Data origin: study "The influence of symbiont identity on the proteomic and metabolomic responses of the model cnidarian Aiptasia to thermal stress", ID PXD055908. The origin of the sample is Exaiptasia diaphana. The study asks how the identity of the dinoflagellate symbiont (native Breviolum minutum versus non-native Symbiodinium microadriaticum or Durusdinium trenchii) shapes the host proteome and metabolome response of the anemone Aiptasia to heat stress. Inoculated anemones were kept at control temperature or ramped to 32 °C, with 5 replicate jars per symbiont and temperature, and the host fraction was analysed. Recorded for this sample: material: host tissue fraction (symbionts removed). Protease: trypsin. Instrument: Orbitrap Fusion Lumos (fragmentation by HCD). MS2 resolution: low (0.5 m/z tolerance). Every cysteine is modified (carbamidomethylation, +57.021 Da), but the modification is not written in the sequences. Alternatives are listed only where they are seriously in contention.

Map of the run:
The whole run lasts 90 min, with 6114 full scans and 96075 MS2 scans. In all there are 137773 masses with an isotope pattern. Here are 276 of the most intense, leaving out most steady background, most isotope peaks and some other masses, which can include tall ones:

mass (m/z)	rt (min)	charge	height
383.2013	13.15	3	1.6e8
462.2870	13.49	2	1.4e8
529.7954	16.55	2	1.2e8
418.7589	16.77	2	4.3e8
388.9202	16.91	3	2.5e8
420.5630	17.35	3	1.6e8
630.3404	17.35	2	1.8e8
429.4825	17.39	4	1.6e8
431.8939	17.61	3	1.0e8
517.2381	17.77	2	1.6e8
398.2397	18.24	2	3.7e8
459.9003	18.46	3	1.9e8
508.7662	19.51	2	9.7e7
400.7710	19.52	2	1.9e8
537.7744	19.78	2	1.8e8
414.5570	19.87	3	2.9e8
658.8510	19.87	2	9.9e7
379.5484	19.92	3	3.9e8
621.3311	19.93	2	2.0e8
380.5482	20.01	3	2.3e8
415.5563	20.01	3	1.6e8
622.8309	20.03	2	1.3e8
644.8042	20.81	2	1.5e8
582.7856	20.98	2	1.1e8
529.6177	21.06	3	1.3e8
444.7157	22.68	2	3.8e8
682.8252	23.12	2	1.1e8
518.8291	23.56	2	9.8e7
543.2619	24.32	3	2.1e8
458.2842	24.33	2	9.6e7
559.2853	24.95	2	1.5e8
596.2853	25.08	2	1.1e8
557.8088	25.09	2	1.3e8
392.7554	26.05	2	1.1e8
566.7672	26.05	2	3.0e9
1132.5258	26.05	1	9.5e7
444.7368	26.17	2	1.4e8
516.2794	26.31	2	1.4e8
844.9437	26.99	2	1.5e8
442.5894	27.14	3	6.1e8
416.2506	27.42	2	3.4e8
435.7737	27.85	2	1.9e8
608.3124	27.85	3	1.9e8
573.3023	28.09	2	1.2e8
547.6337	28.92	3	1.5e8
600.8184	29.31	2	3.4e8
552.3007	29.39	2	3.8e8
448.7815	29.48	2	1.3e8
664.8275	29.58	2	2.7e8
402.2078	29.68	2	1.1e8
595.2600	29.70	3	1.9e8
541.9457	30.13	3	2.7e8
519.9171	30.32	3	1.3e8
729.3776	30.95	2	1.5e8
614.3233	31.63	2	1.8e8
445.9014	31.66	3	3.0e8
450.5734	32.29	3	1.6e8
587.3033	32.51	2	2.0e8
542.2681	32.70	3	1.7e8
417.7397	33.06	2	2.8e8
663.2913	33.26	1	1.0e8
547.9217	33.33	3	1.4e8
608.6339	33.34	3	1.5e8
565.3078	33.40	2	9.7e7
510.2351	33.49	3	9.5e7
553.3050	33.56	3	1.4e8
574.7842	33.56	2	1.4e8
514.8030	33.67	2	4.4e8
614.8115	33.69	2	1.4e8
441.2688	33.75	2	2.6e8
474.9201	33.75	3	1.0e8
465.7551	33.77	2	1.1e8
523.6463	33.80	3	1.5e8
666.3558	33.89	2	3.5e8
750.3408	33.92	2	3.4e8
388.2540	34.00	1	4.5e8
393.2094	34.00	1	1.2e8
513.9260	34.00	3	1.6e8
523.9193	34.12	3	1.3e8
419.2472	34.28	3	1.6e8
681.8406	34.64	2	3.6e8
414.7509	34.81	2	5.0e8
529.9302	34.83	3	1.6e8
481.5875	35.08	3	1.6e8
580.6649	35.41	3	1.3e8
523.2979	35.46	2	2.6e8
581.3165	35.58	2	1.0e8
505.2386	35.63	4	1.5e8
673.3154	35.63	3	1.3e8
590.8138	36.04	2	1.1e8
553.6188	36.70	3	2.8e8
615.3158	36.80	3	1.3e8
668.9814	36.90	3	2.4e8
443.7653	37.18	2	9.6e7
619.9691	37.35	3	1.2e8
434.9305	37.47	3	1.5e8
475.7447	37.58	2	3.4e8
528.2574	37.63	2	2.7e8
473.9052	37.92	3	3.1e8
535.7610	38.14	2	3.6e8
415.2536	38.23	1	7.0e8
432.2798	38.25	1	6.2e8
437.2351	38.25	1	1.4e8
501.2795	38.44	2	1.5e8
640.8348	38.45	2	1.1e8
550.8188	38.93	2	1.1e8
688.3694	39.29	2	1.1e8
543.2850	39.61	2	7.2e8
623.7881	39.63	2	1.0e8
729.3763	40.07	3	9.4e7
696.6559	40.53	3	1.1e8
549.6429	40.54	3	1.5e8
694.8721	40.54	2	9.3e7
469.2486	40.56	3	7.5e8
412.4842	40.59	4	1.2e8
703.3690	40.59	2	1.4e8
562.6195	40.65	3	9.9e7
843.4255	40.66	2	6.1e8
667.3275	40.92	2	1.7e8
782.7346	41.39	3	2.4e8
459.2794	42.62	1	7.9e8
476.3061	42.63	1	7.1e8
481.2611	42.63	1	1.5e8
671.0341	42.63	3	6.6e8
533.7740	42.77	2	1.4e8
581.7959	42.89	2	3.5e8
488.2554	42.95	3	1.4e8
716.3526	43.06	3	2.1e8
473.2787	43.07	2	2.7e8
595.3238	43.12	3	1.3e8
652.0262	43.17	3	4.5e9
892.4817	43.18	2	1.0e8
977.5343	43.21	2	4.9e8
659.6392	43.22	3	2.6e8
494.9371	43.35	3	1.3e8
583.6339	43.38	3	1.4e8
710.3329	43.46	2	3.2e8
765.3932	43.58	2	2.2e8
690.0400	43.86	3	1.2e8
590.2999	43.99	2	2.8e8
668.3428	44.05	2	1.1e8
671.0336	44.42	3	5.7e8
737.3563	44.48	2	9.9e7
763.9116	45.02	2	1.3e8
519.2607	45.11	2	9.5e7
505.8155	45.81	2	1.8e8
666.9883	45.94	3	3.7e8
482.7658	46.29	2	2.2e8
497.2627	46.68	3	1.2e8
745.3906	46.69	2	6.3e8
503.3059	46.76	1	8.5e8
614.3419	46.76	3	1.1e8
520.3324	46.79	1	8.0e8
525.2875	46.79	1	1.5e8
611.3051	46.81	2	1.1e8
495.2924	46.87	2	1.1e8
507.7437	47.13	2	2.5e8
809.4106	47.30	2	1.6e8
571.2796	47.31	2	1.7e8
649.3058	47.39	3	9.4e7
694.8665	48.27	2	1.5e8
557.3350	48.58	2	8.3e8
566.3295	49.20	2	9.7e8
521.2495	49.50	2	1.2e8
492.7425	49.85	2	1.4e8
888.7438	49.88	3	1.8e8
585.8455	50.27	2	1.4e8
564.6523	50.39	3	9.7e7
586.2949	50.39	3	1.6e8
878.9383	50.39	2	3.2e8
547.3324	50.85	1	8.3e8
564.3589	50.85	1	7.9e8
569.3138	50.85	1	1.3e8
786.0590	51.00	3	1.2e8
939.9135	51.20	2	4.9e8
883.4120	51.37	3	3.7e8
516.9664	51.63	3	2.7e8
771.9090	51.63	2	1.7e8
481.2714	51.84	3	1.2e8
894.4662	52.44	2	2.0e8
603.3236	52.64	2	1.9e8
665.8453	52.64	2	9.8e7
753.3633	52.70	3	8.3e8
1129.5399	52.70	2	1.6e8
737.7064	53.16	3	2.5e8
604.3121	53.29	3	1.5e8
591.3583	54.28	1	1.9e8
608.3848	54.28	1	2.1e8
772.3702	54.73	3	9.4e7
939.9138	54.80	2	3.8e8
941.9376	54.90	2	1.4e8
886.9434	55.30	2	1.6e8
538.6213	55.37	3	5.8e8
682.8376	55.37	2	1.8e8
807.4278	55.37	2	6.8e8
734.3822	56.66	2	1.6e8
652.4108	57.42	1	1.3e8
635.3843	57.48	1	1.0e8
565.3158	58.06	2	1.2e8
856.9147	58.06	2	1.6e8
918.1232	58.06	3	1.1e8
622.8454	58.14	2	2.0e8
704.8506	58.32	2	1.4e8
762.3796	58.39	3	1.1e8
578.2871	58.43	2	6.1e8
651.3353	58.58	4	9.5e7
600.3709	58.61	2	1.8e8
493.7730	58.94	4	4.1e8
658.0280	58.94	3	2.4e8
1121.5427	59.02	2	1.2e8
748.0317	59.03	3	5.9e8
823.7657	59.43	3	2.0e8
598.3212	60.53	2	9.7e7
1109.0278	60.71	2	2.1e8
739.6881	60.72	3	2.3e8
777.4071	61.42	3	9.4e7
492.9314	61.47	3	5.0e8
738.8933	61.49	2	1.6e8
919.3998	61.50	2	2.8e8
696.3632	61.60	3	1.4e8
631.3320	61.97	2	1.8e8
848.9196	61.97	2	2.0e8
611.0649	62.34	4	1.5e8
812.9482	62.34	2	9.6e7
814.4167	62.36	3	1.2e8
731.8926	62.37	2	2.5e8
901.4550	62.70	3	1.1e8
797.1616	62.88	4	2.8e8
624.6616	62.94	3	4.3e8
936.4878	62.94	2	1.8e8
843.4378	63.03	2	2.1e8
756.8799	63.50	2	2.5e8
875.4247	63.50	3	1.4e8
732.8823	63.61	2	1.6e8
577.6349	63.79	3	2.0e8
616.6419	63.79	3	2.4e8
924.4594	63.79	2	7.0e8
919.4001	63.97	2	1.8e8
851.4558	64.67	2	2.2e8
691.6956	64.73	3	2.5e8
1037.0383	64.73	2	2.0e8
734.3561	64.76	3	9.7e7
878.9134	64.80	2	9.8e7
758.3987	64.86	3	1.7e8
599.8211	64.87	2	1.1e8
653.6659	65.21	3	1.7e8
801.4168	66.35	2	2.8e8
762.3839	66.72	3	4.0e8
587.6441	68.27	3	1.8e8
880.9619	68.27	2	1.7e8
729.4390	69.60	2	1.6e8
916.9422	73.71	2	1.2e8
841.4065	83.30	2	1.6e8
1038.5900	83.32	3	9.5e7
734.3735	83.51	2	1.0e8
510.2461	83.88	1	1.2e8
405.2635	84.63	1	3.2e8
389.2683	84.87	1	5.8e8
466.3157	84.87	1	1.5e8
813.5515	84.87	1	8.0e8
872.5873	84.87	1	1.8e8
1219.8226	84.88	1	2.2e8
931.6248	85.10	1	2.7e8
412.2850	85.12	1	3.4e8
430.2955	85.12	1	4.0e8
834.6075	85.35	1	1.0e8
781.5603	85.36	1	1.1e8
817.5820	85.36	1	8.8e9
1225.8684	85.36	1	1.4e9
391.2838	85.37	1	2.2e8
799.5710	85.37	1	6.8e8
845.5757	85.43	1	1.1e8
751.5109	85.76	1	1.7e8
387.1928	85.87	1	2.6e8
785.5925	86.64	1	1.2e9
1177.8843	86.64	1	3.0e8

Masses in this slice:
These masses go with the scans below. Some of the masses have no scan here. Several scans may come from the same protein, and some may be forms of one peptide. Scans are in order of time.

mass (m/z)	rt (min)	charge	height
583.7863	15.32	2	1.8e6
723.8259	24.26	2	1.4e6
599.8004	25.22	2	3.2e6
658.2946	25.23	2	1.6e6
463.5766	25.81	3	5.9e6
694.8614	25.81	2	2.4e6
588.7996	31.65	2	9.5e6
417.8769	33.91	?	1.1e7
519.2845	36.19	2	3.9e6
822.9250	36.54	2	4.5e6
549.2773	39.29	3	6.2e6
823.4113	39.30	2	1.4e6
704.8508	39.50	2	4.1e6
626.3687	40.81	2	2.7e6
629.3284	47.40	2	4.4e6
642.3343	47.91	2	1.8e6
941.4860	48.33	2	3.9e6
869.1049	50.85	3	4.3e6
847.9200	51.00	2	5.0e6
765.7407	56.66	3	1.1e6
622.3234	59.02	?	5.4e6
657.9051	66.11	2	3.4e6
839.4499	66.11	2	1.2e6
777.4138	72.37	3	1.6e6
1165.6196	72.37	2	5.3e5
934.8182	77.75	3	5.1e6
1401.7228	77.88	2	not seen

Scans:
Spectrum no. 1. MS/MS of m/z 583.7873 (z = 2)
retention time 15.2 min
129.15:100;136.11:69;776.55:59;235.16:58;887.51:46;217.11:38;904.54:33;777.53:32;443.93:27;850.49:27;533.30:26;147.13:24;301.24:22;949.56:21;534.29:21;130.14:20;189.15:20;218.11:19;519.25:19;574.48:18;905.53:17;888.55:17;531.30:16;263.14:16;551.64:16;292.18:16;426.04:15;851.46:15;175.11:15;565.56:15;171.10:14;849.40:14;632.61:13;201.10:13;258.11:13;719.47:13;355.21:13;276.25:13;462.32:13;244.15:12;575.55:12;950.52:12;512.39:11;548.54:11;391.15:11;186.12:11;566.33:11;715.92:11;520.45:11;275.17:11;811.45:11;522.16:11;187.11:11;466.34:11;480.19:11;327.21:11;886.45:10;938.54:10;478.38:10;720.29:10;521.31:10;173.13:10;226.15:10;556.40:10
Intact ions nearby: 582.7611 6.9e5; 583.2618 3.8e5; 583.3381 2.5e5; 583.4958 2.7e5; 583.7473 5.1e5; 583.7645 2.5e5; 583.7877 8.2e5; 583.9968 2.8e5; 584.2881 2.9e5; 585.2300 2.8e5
Interpreted peaks:
147.13 → y1
462.32 → y4
533.30 → y5
719.47 → y7
776.55 → y8
904.54 → y9
263.14 → b2
391.15 → b3
949.56 → b9
129.15 → y1-H2O
235.16 → a2
136.11 → Y immonium
777.53 → y8 isotope
905.53 → y9 isotope
950.52 → b9 isotope
Peptide call: VYQGSVAEDAK (confidence 99%)

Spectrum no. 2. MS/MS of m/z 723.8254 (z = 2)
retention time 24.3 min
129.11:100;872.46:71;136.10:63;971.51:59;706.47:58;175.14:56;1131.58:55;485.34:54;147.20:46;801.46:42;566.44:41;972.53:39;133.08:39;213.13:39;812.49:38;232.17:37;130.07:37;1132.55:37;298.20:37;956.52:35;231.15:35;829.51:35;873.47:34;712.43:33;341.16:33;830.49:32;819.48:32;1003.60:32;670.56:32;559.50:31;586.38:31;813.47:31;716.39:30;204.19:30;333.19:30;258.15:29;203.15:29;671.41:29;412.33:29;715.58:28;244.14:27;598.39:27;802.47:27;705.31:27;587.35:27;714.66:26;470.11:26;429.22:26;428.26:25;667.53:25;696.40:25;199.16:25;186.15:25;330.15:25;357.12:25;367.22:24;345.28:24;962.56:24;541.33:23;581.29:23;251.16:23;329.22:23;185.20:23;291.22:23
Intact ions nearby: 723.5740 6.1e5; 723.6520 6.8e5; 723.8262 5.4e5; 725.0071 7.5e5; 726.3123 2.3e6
Interpreted peaks:
147.20 → y1
204.19 → y2
291.22 → y3
428.26 → y4
485.34 → y5
598.39 → y6
712.43 → y7
872.46 → y8
971.51 → y9
1131.58 → y10
566.44 → y10++
203.15 → b2
962.56 → b8
129.11 → y1-H2O
186.15 → y2-H2O
581.29 → y6-NH3
185.20 → b2-H2O
298.20 → b3-H2O
175.14 → a2
873.47 → y8 isotope
972.53 → y9 isotope
1132.55 → y10 isotope
Peptide call: DSICVCNLGHSGK (confidence 99%)

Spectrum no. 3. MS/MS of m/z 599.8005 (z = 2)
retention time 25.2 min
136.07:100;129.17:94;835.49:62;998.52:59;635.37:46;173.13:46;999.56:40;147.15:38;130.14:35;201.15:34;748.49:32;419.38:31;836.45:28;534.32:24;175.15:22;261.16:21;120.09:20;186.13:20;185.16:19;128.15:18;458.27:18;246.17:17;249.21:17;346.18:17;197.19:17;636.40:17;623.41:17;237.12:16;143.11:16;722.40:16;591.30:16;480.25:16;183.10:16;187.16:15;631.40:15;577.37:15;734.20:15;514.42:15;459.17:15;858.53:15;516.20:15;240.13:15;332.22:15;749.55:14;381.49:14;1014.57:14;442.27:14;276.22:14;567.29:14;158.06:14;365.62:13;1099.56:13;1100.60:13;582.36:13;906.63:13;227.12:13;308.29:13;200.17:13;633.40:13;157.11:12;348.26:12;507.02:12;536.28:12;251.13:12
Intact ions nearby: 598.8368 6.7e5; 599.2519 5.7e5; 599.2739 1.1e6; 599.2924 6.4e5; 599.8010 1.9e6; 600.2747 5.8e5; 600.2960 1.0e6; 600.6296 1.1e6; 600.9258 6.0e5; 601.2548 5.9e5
Interpreted peaks:
147.15 → y1
261.16 → y3
332.22 → y4
419.38 → y5
534.32 → y6
635.37 → y7
748.49 → y8
835.49 → y9
998.52 → y10
1099.56 → y11
201.15 → b2
129.17 → y1-H2O
186.13 → y2-H2O
183.10 → b2-H2O
346.18 → b3-H2O
173.13 → a2
536.28 → a5
136.07 → Y immonium
636.40 → y7 isotope
749.55 → y8 isotope
836.45 → y9 isotope
999.56 → y10 isotope
Peptide call: VTYSLTDSAGGK (confidence 99%)

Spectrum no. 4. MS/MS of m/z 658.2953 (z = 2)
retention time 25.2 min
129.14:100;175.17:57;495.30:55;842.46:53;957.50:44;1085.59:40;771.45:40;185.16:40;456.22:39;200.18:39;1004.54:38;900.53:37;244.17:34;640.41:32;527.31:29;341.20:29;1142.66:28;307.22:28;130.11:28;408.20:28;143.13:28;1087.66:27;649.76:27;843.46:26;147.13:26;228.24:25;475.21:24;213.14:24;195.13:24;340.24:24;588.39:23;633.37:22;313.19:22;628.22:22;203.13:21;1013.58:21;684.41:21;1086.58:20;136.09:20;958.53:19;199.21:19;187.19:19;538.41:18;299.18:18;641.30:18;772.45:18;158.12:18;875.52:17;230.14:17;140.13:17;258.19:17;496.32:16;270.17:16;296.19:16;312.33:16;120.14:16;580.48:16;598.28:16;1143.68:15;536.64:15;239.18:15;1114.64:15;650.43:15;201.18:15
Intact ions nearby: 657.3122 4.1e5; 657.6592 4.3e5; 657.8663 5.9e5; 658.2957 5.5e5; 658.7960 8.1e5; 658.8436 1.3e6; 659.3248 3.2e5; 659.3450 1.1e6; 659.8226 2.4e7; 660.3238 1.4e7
Interpreted peaks:
147.13 → y1
307.22 → y2
408.20 → y3
495.30 → y4
771.45 → y6
842.46 → y7
957.50 → y8
1085.59 → y10
129.14 → y1-H2O
213.14 → b2-H2O
270.17 → b3-H2O
341.20 → b4-H2O
456.22 → b5-H2O
527.31 → b6-H2O
203.13 → a2
640.41 → b7-H2O or y5-H2O
136.09 → Y immonium
496.32 → y4 isotope
772.45 → y6 isotope
843.46 → y7 isotope
958.53 → y8 isotope
1086.58 → y10 isotope
Peptide call: ETGADALYSTCK (confidence 99%)

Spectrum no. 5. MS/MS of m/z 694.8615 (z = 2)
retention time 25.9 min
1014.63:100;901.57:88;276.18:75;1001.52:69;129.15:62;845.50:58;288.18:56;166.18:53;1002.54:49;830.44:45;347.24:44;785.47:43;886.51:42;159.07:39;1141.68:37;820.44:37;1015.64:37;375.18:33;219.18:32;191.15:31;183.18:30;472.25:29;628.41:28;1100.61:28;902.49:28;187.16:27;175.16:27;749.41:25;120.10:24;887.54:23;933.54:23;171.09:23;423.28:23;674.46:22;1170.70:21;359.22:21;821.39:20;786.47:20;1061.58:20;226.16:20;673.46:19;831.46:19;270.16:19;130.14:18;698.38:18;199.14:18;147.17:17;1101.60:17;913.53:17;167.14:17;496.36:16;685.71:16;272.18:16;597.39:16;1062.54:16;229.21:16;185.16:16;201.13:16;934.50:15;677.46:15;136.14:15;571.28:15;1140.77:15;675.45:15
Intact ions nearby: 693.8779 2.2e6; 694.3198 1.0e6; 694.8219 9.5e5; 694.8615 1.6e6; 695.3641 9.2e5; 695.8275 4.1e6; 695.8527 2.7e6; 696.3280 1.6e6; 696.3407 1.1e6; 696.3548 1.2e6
Interpreted peaks:
147.17 → y1
472.25 → y4
571.28 → y5
628.41 → y6
830.44 → y8
901.57 → y9
1014.63 → y10
1170.70 → y12
219.18 → b2
276.18 → b3
375.18 → b4
1141.68 → b12
129.15 → y1-H2O
201.13 → b2-H2O
191.15 → a2
347.24 → a4
120.10 → F immonium
831.46 → y8 isotope
902.49 → y9 isotope
1015.64 → y10 isotope
Peptide call: AFGVIASDGVHSTK (confidence 99%)

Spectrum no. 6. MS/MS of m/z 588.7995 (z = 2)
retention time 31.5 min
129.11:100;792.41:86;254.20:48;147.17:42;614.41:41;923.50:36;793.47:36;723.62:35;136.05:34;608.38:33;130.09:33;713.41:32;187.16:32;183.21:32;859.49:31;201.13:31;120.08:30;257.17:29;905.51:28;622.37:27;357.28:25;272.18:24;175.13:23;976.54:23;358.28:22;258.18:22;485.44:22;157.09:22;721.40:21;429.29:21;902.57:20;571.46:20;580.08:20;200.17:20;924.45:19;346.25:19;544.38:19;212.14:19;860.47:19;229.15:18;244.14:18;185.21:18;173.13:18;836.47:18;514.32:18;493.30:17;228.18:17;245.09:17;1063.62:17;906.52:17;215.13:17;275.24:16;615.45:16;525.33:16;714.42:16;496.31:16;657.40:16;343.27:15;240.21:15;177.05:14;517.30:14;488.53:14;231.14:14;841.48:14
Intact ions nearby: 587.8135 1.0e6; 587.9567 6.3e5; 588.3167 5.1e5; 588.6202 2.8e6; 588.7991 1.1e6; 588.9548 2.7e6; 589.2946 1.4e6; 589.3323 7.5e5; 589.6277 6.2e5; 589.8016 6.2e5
Interpreted peaks:
147.17 → y1
622.37 → y5
792.41 → y7
905.51 → y8
976.54 → y9
1063.62 → y10
201.13 → b2
272.18 → b3
129.11 → y1-H2O
200.17 → y2-H2O
183.21 → b2-H2O
254.20 → b3-H2O
173.13 → a2
244.14 → a3
357.28 → a4
580.08 → precursor-H2O++
793.47 → y7 isotope
906.52 → y8 isotope
Peptide call: LSAIGIDECAK (confidence 90%) / LSAIGIEDCAK (confidence 5%)
The peaks leave doubt about the order of one residue pair.

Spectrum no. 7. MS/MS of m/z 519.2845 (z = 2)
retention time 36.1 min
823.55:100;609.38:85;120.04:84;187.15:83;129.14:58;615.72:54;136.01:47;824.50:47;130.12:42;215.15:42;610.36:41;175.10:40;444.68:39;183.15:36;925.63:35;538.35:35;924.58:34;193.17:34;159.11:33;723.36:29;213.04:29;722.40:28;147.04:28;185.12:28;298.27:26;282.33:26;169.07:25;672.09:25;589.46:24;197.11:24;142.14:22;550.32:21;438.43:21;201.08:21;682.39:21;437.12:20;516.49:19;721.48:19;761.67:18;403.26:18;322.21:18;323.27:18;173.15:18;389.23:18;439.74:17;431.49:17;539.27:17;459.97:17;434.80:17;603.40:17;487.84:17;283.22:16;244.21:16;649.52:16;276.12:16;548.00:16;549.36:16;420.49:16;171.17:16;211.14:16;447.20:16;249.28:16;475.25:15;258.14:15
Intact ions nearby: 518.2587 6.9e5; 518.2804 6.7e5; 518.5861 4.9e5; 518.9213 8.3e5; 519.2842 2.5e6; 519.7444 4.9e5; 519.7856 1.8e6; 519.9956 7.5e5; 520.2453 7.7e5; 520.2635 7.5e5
Interpreted peaks:
175.10 → y1
538.35 → y4
609.38 → y5
722.40 → y6
823.55 → y7
924.58 → y8
215.15 → b2
197.11 → b2-H2O
298.27 → b3-H2O
187.15 → a2
120.04 → F immonium
610.36 → y5 isotope
824.50 → y7 isotope
Peptide call: ITTLATFDR (confidence 98%)

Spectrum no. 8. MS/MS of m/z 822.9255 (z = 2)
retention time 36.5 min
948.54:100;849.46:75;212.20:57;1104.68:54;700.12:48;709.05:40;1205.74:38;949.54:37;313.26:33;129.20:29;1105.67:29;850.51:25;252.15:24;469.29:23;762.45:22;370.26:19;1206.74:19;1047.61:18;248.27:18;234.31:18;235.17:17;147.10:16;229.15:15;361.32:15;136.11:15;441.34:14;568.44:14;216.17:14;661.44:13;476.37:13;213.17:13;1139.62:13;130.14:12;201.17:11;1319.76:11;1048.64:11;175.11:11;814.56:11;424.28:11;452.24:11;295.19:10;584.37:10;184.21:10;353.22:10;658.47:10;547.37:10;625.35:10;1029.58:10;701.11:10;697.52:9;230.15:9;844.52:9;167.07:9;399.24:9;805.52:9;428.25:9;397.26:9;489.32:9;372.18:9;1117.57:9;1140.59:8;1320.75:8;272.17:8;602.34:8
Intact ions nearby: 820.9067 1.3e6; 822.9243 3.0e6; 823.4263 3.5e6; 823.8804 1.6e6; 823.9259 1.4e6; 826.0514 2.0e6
Interpreted peaks:
147.10 → y1
248.27 → y2
361.32 → y3
476.37 → y4
547.37 → y5
661.44 → y6
762.45 → y7
849.46 → y8
948.54 → y9
1047.61 → y10
1104.68 → y11
1205.74 → y12
1319.76 → y13
709.05 → y14++
229.15 → b2
697.52 → b7
129.20 → y1-H2O
1029.58 → y10-H2O
700.12 → y14-H2O++
201.17 → a2
850.51 → y8 isotope
949.54 → y9 isotope
1048.64 → y10 isotope
1105.67 → y11 isotope
1206.74 → y12 isotope
1320.75 → y13 isotope
Peptide call: IDPNTGVVSTNADLTK (confidence 99%)

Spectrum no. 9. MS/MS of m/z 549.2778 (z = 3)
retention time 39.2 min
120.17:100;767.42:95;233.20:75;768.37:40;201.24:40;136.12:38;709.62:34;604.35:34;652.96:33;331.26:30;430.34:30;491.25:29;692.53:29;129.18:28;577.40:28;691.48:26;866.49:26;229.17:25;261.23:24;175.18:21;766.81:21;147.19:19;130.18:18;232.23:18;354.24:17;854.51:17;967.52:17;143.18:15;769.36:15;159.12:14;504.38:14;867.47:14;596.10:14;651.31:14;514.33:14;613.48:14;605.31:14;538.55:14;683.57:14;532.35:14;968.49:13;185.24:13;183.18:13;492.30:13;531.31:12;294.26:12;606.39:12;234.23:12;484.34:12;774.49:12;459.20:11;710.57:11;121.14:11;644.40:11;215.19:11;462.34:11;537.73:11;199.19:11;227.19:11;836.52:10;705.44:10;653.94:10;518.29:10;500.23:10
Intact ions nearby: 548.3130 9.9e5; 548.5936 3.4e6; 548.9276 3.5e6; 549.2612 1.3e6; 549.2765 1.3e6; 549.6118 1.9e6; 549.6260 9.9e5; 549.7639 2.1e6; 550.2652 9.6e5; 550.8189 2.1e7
Interpreted peaks:
147.19 → y1
294.26 → y2
504.38 → y4
774.49 → y6
537.73 → y9++
652.96 → y11++
709.62 → y12++
766.81 → y13++
229.17 → b2
129.18 → y1-H2O
201.24 → a2
120.17 → F immonium
Peptide call: IDIDDANDNRPIFK (confidence 99%)

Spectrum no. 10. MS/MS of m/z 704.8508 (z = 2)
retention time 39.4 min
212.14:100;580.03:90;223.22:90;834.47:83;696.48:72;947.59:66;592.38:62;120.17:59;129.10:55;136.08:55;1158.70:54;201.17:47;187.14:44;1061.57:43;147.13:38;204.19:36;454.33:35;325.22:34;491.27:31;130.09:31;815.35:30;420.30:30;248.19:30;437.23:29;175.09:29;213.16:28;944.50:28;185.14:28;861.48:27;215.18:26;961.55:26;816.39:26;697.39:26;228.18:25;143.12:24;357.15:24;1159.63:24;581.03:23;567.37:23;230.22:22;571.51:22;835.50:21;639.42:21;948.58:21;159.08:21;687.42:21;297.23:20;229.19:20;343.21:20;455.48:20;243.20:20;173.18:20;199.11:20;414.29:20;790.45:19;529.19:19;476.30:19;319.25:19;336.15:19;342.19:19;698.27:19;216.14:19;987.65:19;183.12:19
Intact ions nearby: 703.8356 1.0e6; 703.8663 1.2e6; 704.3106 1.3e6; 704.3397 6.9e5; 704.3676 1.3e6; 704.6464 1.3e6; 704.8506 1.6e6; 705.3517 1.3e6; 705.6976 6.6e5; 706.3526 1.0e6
Interpreted peaks:
147.13 → y1
204.19 → y2
319.25 → y3
420.30 → y4
491.27 → y5
592.38 → y6
834.47 → y8
947.59 → y9
1061.57 → y10
1158.70 → y11
580.03 → y11++
129.10 → y1-H2O
187.14 → y2-NH3
223.22 → a2
961.55 → a9
687.42 → y7-H2O or b6-NH3
136.08 → Y immonium
835.50 → y8 isotope
948.58 → y9 isotope
1159.63 → y11 isotope
Peptide call: SYPNIEITATDGK (confidence 99%)

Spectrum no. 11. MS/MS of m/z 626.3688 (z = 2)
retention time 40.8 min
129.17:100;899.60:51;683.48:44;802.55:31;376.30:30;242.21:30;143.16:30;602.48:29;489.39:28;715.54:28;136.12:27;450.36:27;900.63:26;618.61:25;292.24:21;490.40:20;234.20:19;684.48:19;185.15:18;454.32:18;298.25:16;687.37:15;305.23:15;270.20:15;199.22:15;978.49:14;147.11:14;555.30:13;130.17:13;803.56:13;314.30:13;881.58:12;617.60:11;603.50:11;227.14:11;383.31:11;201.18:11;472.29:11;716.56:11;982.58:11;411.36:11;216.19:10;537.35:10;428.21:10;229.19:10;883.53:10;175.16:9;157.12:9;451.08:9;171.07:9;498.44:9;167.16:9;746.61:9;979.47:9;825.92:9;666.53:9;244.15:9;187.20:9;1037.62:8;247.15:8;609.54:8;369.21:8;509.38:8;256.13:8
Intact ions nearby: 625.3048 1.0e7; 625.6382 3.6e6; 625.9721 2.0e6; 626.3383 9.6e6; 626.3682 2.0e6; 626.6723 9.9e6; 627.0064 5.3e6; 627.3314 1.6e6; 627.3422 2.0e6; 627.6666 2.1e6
Interpreted peaks:
147.11 → y1
244.15 → y2
982.58 → y9
171.07 → b2
270.20 → b3
383.31 → b4
555.30 → b6
129.17 → y1-H2O
227.14 → y2-NH3
537.35 → b6-H2O
143.16 → a2
242.21 → a3
454.32 → y4 or b5
617.60 → precursor-H2O++
Peptide call: IGVLATENLPPK (confidence 99%)

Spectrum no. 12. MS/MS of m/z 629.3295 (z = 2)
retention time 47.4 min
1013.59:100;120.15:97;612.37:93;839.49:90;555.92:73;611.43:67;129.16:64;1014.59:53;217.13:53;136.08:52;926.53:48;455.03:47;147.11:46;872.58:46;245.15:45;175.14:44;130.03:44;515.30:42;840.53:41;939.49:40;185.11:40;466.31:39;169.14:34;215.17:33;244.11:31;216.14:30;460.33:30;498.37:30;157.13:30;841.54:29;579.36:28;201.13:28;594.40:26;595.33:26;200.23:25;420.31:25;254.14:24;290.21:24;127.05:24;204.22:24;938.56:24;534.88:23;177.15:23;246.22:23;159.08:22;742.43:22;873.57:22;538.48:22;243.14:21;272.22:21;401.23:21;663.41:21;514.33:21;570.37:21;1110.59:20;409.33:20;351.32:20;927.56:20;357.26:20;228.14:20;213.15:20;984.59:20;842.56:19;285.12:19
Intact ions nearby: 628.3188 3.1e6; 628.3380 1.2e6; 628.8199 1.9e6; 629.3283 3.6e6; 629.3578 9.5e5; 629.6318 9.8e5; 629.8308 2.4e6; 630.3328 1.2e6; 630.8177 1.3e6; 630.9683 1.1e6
Interpreted peaks:
147.11 → y1
246.22 → y2
409.33 → y3
466.31 → y4
579.36 → y5
290.21 → y5++
742.43 → y6
839.49 → y7
420.31 → y7++
926.53 → y8
1013.59 → y9
1110.59 → y10
555.92 → y10++
245.15 → b2
129.16 → y1-H2O
401.23 → b4-H2O
217.13 → a2
228.14 → y2-H2O or b2-NH3
136.08 → Y immonium
840.53 → y7 isotope
927.56 → y8 isotope
1014.59 → y9 isotope
Peptide call: FPSSPYIGYVK (confidence 99%)

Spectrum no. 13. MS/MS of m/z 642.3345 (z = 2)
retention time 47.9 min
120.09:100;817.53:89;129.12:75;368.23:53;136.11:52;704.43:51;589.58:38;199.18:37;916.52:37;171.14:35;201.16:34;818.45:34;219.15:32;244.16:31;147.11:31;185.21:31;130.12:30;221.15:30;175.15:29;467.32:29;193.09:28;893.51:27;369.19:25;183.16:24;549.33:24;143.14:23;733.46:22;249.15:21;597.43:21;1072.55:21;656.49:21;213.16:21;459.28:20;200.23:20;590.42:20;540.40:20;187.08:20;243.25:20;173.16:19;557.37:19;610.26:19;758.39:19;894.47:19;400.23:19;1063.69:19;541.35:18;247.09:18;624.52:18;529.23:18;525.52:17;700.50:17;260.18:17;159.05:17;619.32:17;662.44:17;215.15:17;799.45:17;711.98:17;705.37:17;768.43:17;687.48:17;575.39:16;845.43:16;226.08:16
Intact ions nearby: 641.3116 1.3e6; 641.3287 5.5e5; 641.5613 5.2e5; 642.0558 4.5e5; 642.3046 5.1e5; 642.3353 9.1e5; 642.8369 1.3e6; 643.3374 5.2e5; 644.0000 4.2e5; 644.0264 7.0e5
Interpreted peaks:
147.11 → y1
260.18 → y2
589.58 → y6
704.43 → y7
817.53 → y8
916.52 → y9
1063.69 → y10
221.15 → b2
368.23 → b3
467.32 → b4
129.12 → y1-H2O
243.25 → y2-NH3
799.45 → y8-H2O
193.09 → a2
120.09 → F immonium
136.11 → Y immonium
705.37 → y7 isotope
818.45 → y8 isotope
Peptide call: GYFVIDSNGAIK (confidence 99%)

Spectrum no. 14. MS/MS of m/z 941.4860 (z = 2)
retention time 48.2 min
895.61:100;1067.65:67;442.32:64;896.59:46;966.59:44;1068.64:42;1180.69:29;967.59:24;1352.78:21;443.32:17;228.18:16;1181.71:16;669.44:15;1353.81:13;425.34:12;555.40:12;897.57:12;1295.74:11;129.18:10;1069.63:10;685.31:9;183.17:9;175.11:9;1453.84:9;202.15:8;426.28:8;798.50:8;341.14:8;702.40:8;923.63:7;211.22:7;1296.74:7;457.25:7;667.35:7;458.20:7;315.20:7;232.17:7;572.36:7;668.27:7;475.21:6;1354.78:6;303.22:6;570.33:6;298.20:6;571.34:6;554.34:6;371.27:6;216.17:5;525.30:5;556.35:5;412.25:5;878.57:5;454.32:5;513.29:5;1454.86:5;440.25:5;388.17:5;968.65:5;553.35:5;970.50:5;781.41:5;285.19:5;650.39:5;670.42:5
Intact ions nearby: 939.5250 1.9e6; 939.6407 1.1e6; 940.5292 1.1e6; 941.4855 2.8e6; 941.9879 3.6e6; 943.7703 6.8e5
Interpreted peaks:
175.11 → y1
232.17 → y2
442.32 → y4
555.40 → y5
669.44 → y6
895.61 → y8
966.59 → y9
1067.65 → y10
1180.69 → y11
1295.74 → y12
1352.78 → y13
1453.84 → y14
228.18 → b2
315.20 → b3
702.40 → b7
425.34 → y4-NH3
781.41 → y7-NH3
878.57 → y8-NH3
525.30 → y10-H2O++
211.22 → b2-NH3
298.20 → b3-NH3
412.25 → b4-NH3
513.29 → b5-NH3
570.33 → b6-NH3
685.31 → b7-NH3
970.50 → b10-NH3
443.32 → y4 isotope
556.35 → y5 isotope
670.42 → y6 isotope
896.59 → y8 isotope
967.59 → y9 isotope
1068.64 → y10 isotope
1181.71 → y11 isotope
1296.74 → y12 isotope
1353.81 → y13 isotope
1454.86 → y14 isotope
Peptide call: LNSNTGDITAPENIPLGR (confidence 99%)

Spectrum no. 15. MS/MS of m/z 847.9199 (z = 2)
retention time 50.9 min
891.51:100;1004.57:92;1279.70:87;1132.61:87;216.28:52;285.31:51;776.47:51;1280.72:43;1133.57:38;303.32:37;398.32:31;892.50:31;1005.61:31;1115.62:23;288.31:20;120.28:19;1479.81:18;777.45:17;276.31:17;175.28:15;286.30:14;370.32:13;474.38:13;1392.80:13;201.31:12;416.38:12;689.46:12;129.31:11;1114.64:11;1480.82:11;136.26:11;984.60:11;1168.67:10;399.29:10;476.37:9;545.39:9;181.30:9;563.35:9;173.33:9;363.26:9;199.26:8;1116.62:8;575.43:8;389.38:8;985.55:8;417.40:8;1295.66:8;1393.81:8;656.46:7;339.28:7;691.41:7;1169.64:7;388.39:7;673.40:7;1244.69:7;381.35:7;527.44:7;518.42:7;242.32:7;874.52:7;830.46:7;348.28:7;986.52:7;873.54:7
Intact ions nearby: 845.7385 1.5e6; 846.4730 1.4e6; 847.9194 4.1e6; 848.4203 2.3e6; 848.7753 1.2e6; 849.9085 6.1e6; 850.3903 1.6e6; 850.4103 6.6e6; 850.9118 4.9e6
Interpreted peaks:
175.28 → y1
288.31 → y2
474.38 → y4
575.43 → y5
689.46 → y6
776.47 → y7
891.51 → y8
1004.57 → y9
1132.61 → y10
1279.70 → y11
1392.80 → y12
1479.81 → y13
216.28 → b2
303.32 → b3
416.38 → b4
563.35 → b5
691.41 → b6
873.54 → y8-H2O
874.52 → y8-NH3
1114.64 → y10-H2O
1115.62 → y10-NH3
199.26 → b2-NH3
285.31 → b3-H2O
398.32 → b4-H2O
545.39 → b5-H2O
673.40 → b6-H2O
388.39 → a4
120.28 → F immonium
777.45 → y7 isotope
892.50 → y8 isotope
1005.61 → y9 isotope
1116.62 → y10-NH3 isotope
1133.57 → y10 isotope
1280.72 → y11 isotope
1393.81 → y12 isotope
1480.82 → y13 isotope
Peptide call: SQSLFQIDSNTGEIR (confidence 99%)

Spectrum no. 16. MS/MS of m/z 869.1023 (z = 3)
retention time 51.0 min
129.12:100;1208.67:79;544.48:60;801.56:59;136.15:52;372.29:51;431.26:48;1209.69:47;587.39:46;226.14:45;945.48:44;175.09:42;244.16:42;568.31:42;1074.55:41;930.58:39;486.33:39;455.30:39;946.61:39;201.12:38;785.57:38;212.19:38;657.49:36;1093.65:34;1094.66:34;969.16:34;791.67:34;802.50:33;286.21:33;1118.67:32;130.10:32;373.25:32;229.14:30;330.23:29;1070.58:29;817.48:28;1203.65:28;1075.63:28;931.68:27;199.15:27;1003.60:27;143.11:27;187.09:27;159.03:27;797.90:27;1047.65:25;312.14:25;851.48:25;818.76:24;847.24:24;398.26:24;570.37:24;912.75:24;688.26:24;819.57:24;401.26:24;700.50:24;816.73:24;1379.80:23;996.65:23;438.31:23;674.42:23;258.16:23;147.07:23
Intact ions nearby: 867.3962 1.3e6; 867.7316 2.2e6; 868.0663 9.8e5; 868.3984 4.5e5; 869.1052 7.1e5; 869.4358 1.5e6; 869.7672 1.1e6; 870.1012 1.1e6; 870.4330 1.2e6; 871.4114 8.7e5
Interpreted peaks:
147.07 → y1
372.29 → y3
486.33 → y4
587.39 → y5
700.50 → y6
801.56 → y7
401.26 → y7++
930.58 → y8
1093.65 → y9
1208.67 → y10
818.76 → y15++
912.75 → y17++
969.16 → y18++
797.90 → y23+++
312.14 → b3
129.12 → y1-H2O
258.16 → y2-NH3
851.48 → b9-H2O
1379.80 → b15-H2O
398.26 → a4
187.09 → a2 or y3++
570.37 → b6 or y5-NH3
136.15 → Y immonium
802.50 → y7 isotope
931.68 → y8 isotope
1209.69 → y10 isotope
Peptide call: VDPNSGVISTGAEGIDYETITNPKK (confidence 99%)

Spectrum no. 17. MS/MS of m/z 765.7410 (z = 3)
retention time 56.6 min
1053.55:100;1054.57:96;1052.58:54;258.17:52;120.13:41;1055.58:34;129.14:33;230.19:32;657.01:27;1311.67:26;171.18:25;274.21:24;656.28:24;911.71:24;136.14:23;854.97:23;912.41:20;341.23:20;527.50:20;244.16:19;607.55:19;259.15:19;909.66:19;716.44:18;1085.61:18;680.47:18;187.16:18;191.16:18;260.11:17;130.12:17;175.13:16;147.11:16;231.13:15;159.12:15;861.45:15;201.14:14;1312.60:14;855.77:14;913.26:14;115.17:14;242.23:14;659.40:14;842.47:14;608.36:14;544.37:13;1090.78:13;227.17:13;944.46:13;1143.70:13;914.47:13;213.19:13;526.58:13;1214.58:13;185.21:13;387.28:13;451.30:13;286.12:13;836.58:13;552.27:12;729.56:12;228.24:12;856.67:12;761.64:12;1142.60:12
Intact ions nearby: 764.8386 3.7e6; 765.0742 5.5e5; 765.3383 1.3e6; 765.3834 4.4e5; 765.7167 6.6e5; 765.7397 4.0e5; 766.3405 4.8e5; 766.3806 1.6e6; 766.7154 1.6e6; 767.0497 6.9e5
Interpreted peaks:
175.13 → y1
544.37 → y5
659.40 → y6
716.44 → y7
944.46 → y9
680.47 → y13++
854.97 → y16++
911.71 → y17++
1090.78 → y21++
171.18 → b2
244.16 → a3
341.23 → b4-H2O or y3-H2O
136.14 → Y immonium
Peptide call: IGTSILSVYATDKDIGDNAAIR isolated at M+2 (confidence 99%)

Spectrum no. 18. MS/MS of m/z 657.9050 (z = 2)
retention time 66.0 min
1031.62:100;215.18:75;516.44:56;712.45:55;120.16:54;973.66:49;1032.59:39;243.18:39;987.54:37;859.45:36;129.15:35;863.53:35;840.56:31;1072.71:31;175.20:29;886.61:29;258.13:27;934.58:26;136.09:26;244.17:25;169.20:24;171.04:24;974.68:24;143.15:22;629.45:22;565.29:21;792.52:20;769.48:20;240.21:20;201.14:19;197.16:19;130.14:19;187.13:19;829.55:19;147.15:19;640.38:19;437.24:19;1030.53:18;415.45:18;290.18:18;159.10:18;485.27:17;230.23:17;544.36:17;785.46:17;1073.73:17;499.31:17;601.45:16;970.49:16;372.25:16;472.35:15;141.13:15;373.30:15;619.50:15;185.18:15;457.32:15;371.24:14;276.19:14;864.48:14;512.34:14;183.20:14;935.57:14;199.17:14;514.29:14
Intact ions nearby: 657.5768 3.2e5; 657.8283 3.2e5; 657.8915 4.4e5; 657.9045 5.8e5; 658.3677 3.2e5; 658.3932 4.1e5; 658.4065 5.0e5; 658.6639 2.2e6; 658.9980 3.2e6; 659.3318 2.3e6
Interpreted peaks:
147.15 → y1
472.35 → y4
619.50 → y5
829.55 → y7
415.45 → y7++
886.61 → y8
973.66 → y9
1072.71 → y10
243.18 → b2
129.15 → y1-H2O
601.45 → y5-H2O
565.29 → b6-H2O
215.18 → a2
120.16 → F immonium
974.68 → y9 isotope
1073.73 → y10 isotope
Peptide call: EIVSGPLFVIIK (confidence 99%)

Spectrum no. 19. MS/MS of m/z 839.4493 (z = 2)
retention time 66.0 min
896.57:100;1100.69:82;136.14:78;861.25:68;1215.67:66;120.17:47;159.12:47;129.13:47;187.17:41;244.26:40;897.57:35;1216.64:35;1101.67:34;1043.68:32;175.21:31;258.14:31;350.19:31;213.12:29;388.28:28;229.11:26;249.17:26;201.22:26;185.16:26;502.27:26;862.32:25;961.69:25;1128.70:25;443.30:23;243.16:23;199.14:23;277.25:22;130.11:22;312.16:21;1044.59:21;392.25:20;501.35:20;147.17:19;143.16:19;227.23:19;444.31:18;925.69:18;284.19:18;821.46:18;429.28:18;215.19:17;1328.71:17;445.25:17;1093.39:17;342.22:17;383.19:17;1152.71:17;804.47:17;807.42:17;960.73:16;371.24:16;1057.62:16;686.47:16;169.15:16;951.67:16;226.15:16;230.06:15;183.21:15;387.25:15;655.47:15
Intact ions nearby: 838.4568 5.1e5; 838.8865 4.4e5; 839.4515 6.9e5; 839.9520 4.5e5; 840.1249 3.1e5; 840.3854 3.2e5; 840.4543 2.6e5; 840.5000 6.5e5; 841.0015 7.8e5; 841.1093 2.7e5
Interpreted peaks:
175.21 → y1
388.28 → y4
501.35 → y5
896.57 → y9
1043.68 → y10
1100.69 → y11
1215.67 → y12
1328.71 → y13
187.17 → b2
350.19 → b3
371.24 → y4-NH3
169.15 → b2-H2O
821.46 → b8-H2O
159.12 → a2
120.17 → F immonium
136.14 → Y immonium
897.57 → y9 isotope
1044.59 → y10 isotope
1101.67 → y11 isotope
1216.64 → y12 isotope
Peptide call: SVYLDGFGPLQIGGVR (confidence 98%)

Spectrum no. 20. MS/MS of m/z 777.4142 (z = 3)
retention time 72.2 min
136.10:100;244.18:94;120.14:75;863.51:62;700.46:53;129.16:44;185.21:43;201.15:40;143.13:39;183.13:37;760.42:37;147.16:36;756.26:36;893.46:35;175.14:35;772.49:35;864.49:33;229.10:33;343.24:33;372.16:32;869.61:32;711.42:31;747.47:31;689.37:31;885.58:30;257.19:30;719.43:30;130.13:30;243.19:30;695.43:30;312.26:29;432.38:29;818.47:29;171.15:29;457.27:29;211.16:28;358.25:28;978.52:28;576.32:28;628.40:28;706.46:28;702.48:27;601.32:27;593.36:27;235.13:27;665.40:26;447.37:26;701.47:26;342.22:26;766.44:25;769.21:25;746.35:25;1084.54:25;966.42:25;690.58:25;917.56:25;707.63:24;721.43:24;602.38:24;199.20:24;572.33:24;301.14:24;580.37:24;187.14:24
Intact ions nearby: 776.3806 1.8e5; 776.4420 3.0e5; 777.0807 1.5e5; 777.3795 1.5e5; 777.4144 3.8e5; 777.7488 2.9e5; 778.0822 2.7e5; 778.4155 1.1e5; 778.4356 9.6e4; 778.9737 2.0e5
Interpreted peaks:
147.16 → y1
244.18 → y2
343.24 → y3
700.46 → y6
885.58 → y8
593.36 → y11++
185.21 → b2
447.37 → b4
576.32 → b5
689.37 → b6
818.47 → b7
917.56 → b8
129.16 → y1-H2O
120.14 → F immonium
136.10 → Y immonium
701.47 → y6 isotope
Peptide call: LAYVEIEVLDANDNAPIFVPK (confidence 99%)

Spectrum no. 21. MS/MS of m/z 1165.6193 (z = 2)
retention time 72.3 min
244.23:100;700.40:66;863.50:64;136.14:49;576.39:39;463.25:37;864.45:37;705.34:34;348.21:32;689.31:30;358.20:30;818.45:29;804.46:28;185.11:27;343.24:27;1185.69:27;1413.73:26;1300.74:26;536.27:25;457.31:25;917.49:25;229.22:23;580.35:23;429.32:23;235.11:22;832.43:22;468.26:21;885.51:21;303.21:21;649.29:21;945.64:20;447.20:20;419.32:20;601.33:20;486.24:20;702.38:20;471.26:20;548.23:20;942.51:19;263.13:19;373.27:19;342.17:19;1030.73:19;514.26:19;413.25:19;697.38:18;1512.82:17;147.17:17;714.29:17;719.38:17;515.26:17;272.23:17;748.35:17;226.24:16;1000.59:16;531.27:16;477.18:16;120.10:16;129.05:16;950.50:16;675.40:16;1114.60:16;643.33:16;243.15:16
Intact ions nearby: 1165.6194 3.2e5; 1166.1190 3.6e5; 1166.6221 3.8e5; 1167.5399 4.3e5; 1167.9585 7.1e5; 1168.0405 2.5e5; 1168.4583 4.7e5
The same neutral mass as scan 20, in a different charge state and at about the same time. Recurring here: scan 20's b6, b7, b8, y1, y2, y3, y6 and y8.
Interpreted peaks:
147.17 → y1
244.23 → y2
343.24 → y3
700.40 → y6
885.51 → y8
1000.59 → y9
1114.60 → y10
1185.69 → y11
1300.74 → y12
1413.73 → y13
1512.82 → y14
942.51 → y17++
185.11 → b2
348.21 → b3
447.20 → b4
576.39 → b5
689.31 → b6
818.45 → b7
917.49 → b8
1030.73 → b9
129.05 → y1-H2O
226.24 → y2-H2O
429.32 → b4-H2O
419.32 → a4
548.23 → a5
120.10 → F immonium
136.14 → Y immonium
Peptide call: LAYVEIEVLDANDNAPIFVPK (confidence 99%)

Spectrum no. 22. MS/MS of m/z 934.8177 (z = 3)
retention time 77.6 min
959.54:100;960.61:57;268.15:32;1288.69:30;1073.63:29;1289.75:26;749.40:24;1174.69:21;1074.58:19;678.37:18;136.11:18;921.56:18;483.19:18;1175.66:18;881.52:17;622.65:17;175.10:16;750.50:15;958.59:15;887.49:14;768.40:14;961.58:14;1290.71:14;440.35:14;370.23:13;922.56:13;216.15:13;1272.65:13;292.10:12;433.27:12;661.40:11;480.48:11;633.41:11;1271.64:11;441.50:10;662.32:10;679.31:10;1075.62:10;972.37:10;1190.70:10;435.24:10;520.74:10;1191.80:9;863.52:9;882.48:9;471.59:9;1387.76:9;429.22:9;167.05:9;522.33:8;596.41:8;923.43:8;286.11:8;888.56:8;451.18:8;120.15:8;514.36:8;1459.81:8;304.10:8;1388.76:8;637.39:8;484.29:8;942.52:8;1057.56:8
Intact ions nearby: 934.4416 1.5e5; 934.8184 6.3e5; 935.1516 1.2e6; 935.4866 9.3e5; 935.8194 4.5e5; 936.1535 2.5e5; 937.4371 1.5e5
Interpreted peaks:
175.10 → y1
435.24 → y3
678.37 → y5
749.40 → y6
959.54 → y8
480.48 → y8++
1073.63 → y9
1174.69 → y10
1288.69 → y11
1387.76 → y12
304.10 → y2-H2O
942.52 → y8-NH3
1271.64 → y11-NH3
120.15 → F immonium
136.11 → Y immonium
679.31 → y5 isotope
750.50 → y6 isotope
960.61 → y8 isotope
1074.58 → y9 isotope
1175.66 → y10 isotope
1289.75 → y11 isotope
1388.76 → y12 isotope
Peptide call: ATPSTPGSQILYQAVNTNPLANELFR (confidence 90%)

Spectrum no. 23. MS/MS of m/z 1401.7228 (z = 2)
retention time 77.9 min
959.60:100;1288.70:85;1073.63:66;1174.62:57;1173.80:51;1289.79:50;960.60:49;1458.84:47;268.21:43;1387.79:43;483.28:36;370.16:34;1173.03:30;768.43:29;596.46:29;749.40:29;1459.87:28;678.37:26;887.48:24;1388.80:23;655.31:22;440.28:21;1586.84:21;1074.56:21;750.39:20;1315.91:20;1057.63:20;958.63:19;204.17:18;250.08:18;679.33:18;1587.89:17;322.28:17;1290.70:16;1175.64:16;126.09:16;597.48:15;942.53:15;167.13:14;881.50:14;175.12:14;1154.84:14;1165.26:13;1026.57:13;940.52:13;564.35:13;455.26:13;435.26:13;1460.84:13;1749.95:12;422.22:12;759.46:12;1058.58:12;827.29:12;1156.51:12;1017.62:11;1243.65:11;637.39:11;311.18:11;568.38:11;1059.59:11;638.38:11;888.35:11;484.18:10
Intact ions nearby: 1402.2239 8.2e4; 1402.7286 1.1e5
The same neutral mass as scan 22, at another charge and at about the same time. Shared peaks include that scan's y3, y5, y6, y8, y9, y10, y11 and y12.
Interpreted peaks:
175.12 → y1
322.28 → y2
435.26 → y3
564.35 → y4
678.37 → y5
749.40 → y6
959.60 → y8
1073.63 → y9
1174.62 → y10
1288.70 → y11
1387.79 → y12
1458.84 → y13
1586.84 → y14
1749.95 → y15
1173.03 → y21++
1315.91 → y24++
827.29 → b9
940.52 → b10
942.53 → y8-NH3
440.28 → b5-H2O
960.60 → y8 isotope
1074.56 → y9 isotope
1175.64 → y10 isotope
1289.79 → y11 isotope
1388.80 → y12 isotope
1459.87 → y13 isotope
1587.89 → y14 isotope
Peptide call: ATPSTPGSQILYQAVNTNPLANELFR (confidence 99%)

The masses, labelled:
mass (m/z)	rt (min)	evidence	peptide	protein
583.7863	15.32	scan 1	VYQGSVAEDAK	Uncharacterized protein (A0A913X7I8)
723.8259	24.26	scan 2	DSICVCNLGHSGK	Uncharacterized protein (A0A913X7I8)
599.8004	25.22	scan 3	VTYSLTDSAGGK	Uncharacterized protein (A0A913X7I8)
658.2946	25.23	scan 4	ETGADALYSTCK	Uncharacterized protein (A0A913X7I8)
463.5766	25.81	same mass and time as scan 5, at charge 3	AFGVIASDGVHSTK	Uncharacterized protein (A0A913X7I8)
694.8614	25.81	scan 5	AFGVIASDGVHSTK	Uncharacterized protein (A0A913X7I8)
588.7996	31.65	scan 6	LSAIGIDECAK	Uncharacterized protein (A0A913X7I8)
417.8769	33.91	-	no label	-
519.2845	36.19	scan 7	ITTLATFDR	Uncharacterized protein (A0A913X7I8)
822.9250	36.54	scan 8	IDPNTGVVSTNADLTK	Uncharacterized protein (A0A913X7I8)
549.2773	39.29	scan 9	IDIDDANDNRPIFK	Uncharacterized protein (A0A913X7I8)
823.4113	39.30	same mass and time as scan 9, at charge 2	IDIDDANDNRPIFK	Uncharacterized protein (A0A913X7I8)
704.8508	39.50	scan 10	SYPNIEITATDGK	Uncharacterized protein (A0A913X7I8)
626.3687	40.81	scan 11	IGVLATENLPPK	Uncharacterized protein (A0A913X7I8)
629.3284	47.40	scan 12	FPSSPYIGYVK	Uncharacterized protein (A0A913X7I8)
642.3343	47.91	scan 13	GYFVIDSNGAIK	Uncharacterized protein (A0A913X7I8)
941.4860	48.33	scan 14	LNSNTGDITAPENIPLGR	Uncharacterized protein (A0A913X7I8)
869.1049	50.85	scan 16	VDPNSGVISTGAEGIDYETITNPKK	Uncharacterized protein (A0A913X7I8)
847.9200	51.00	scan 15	SQSLFQIDSNTGEIR	Uncharacterized protein (A0A913X7I8)
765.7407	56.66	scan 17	IGTSILSVYATDKDIGDNAAIR isolated at M+2	Uncharacterized protein (A0A913X7I8)
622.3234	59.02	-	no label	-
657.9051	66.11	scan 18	EIVSGPLFVIIK	Uncharacterized protein (A0A913X7I8)
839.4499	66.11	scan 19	SVYLDGFGPLQIGGVR	Uncharacterized protein (A0A913X7I8)
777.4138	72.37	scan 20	LAYVEIEVLDANDNAPIFVPK	Uncharacterized protein (A0A913X7I8)
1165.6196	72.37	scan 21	LAYVEIEVLDANDNAPIFVPK	Uncharacterized protein (A0A913X7I8)
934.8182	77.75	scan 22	ATPSTPGSQILYQAVNTNPLANELFR	Uncharacterized protein (A0A913X7I8)
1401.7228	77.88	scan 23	ATPSTPGSQILYQAVNTNPLANELFR	Uncharacterized protein (A0A913X7I8)

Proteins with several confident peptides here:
- Scans 1, 2, 3, 4, 5, 6, 7, 8, 9, 10, 11, 12, 13, 14, 15, 16, 17, 18, 19, 20, 21, 22 and 23: 21 peptides of Uncharacterized protein (A0A913X7I8). These scans cover residues 2222-2235, 2279-2293, 2304-2315, 2398-2413, 2482-2532, 2542-2553, 2676-2708, 2746-2758, 2822-2833, 2848-2861, 2878-2888, 2916-2927, 2937-2945, 3076-3096, 3280-3291, 3361-3378, 3500-3510, 3744-3759 and 3824-3836 of its 4367 residues.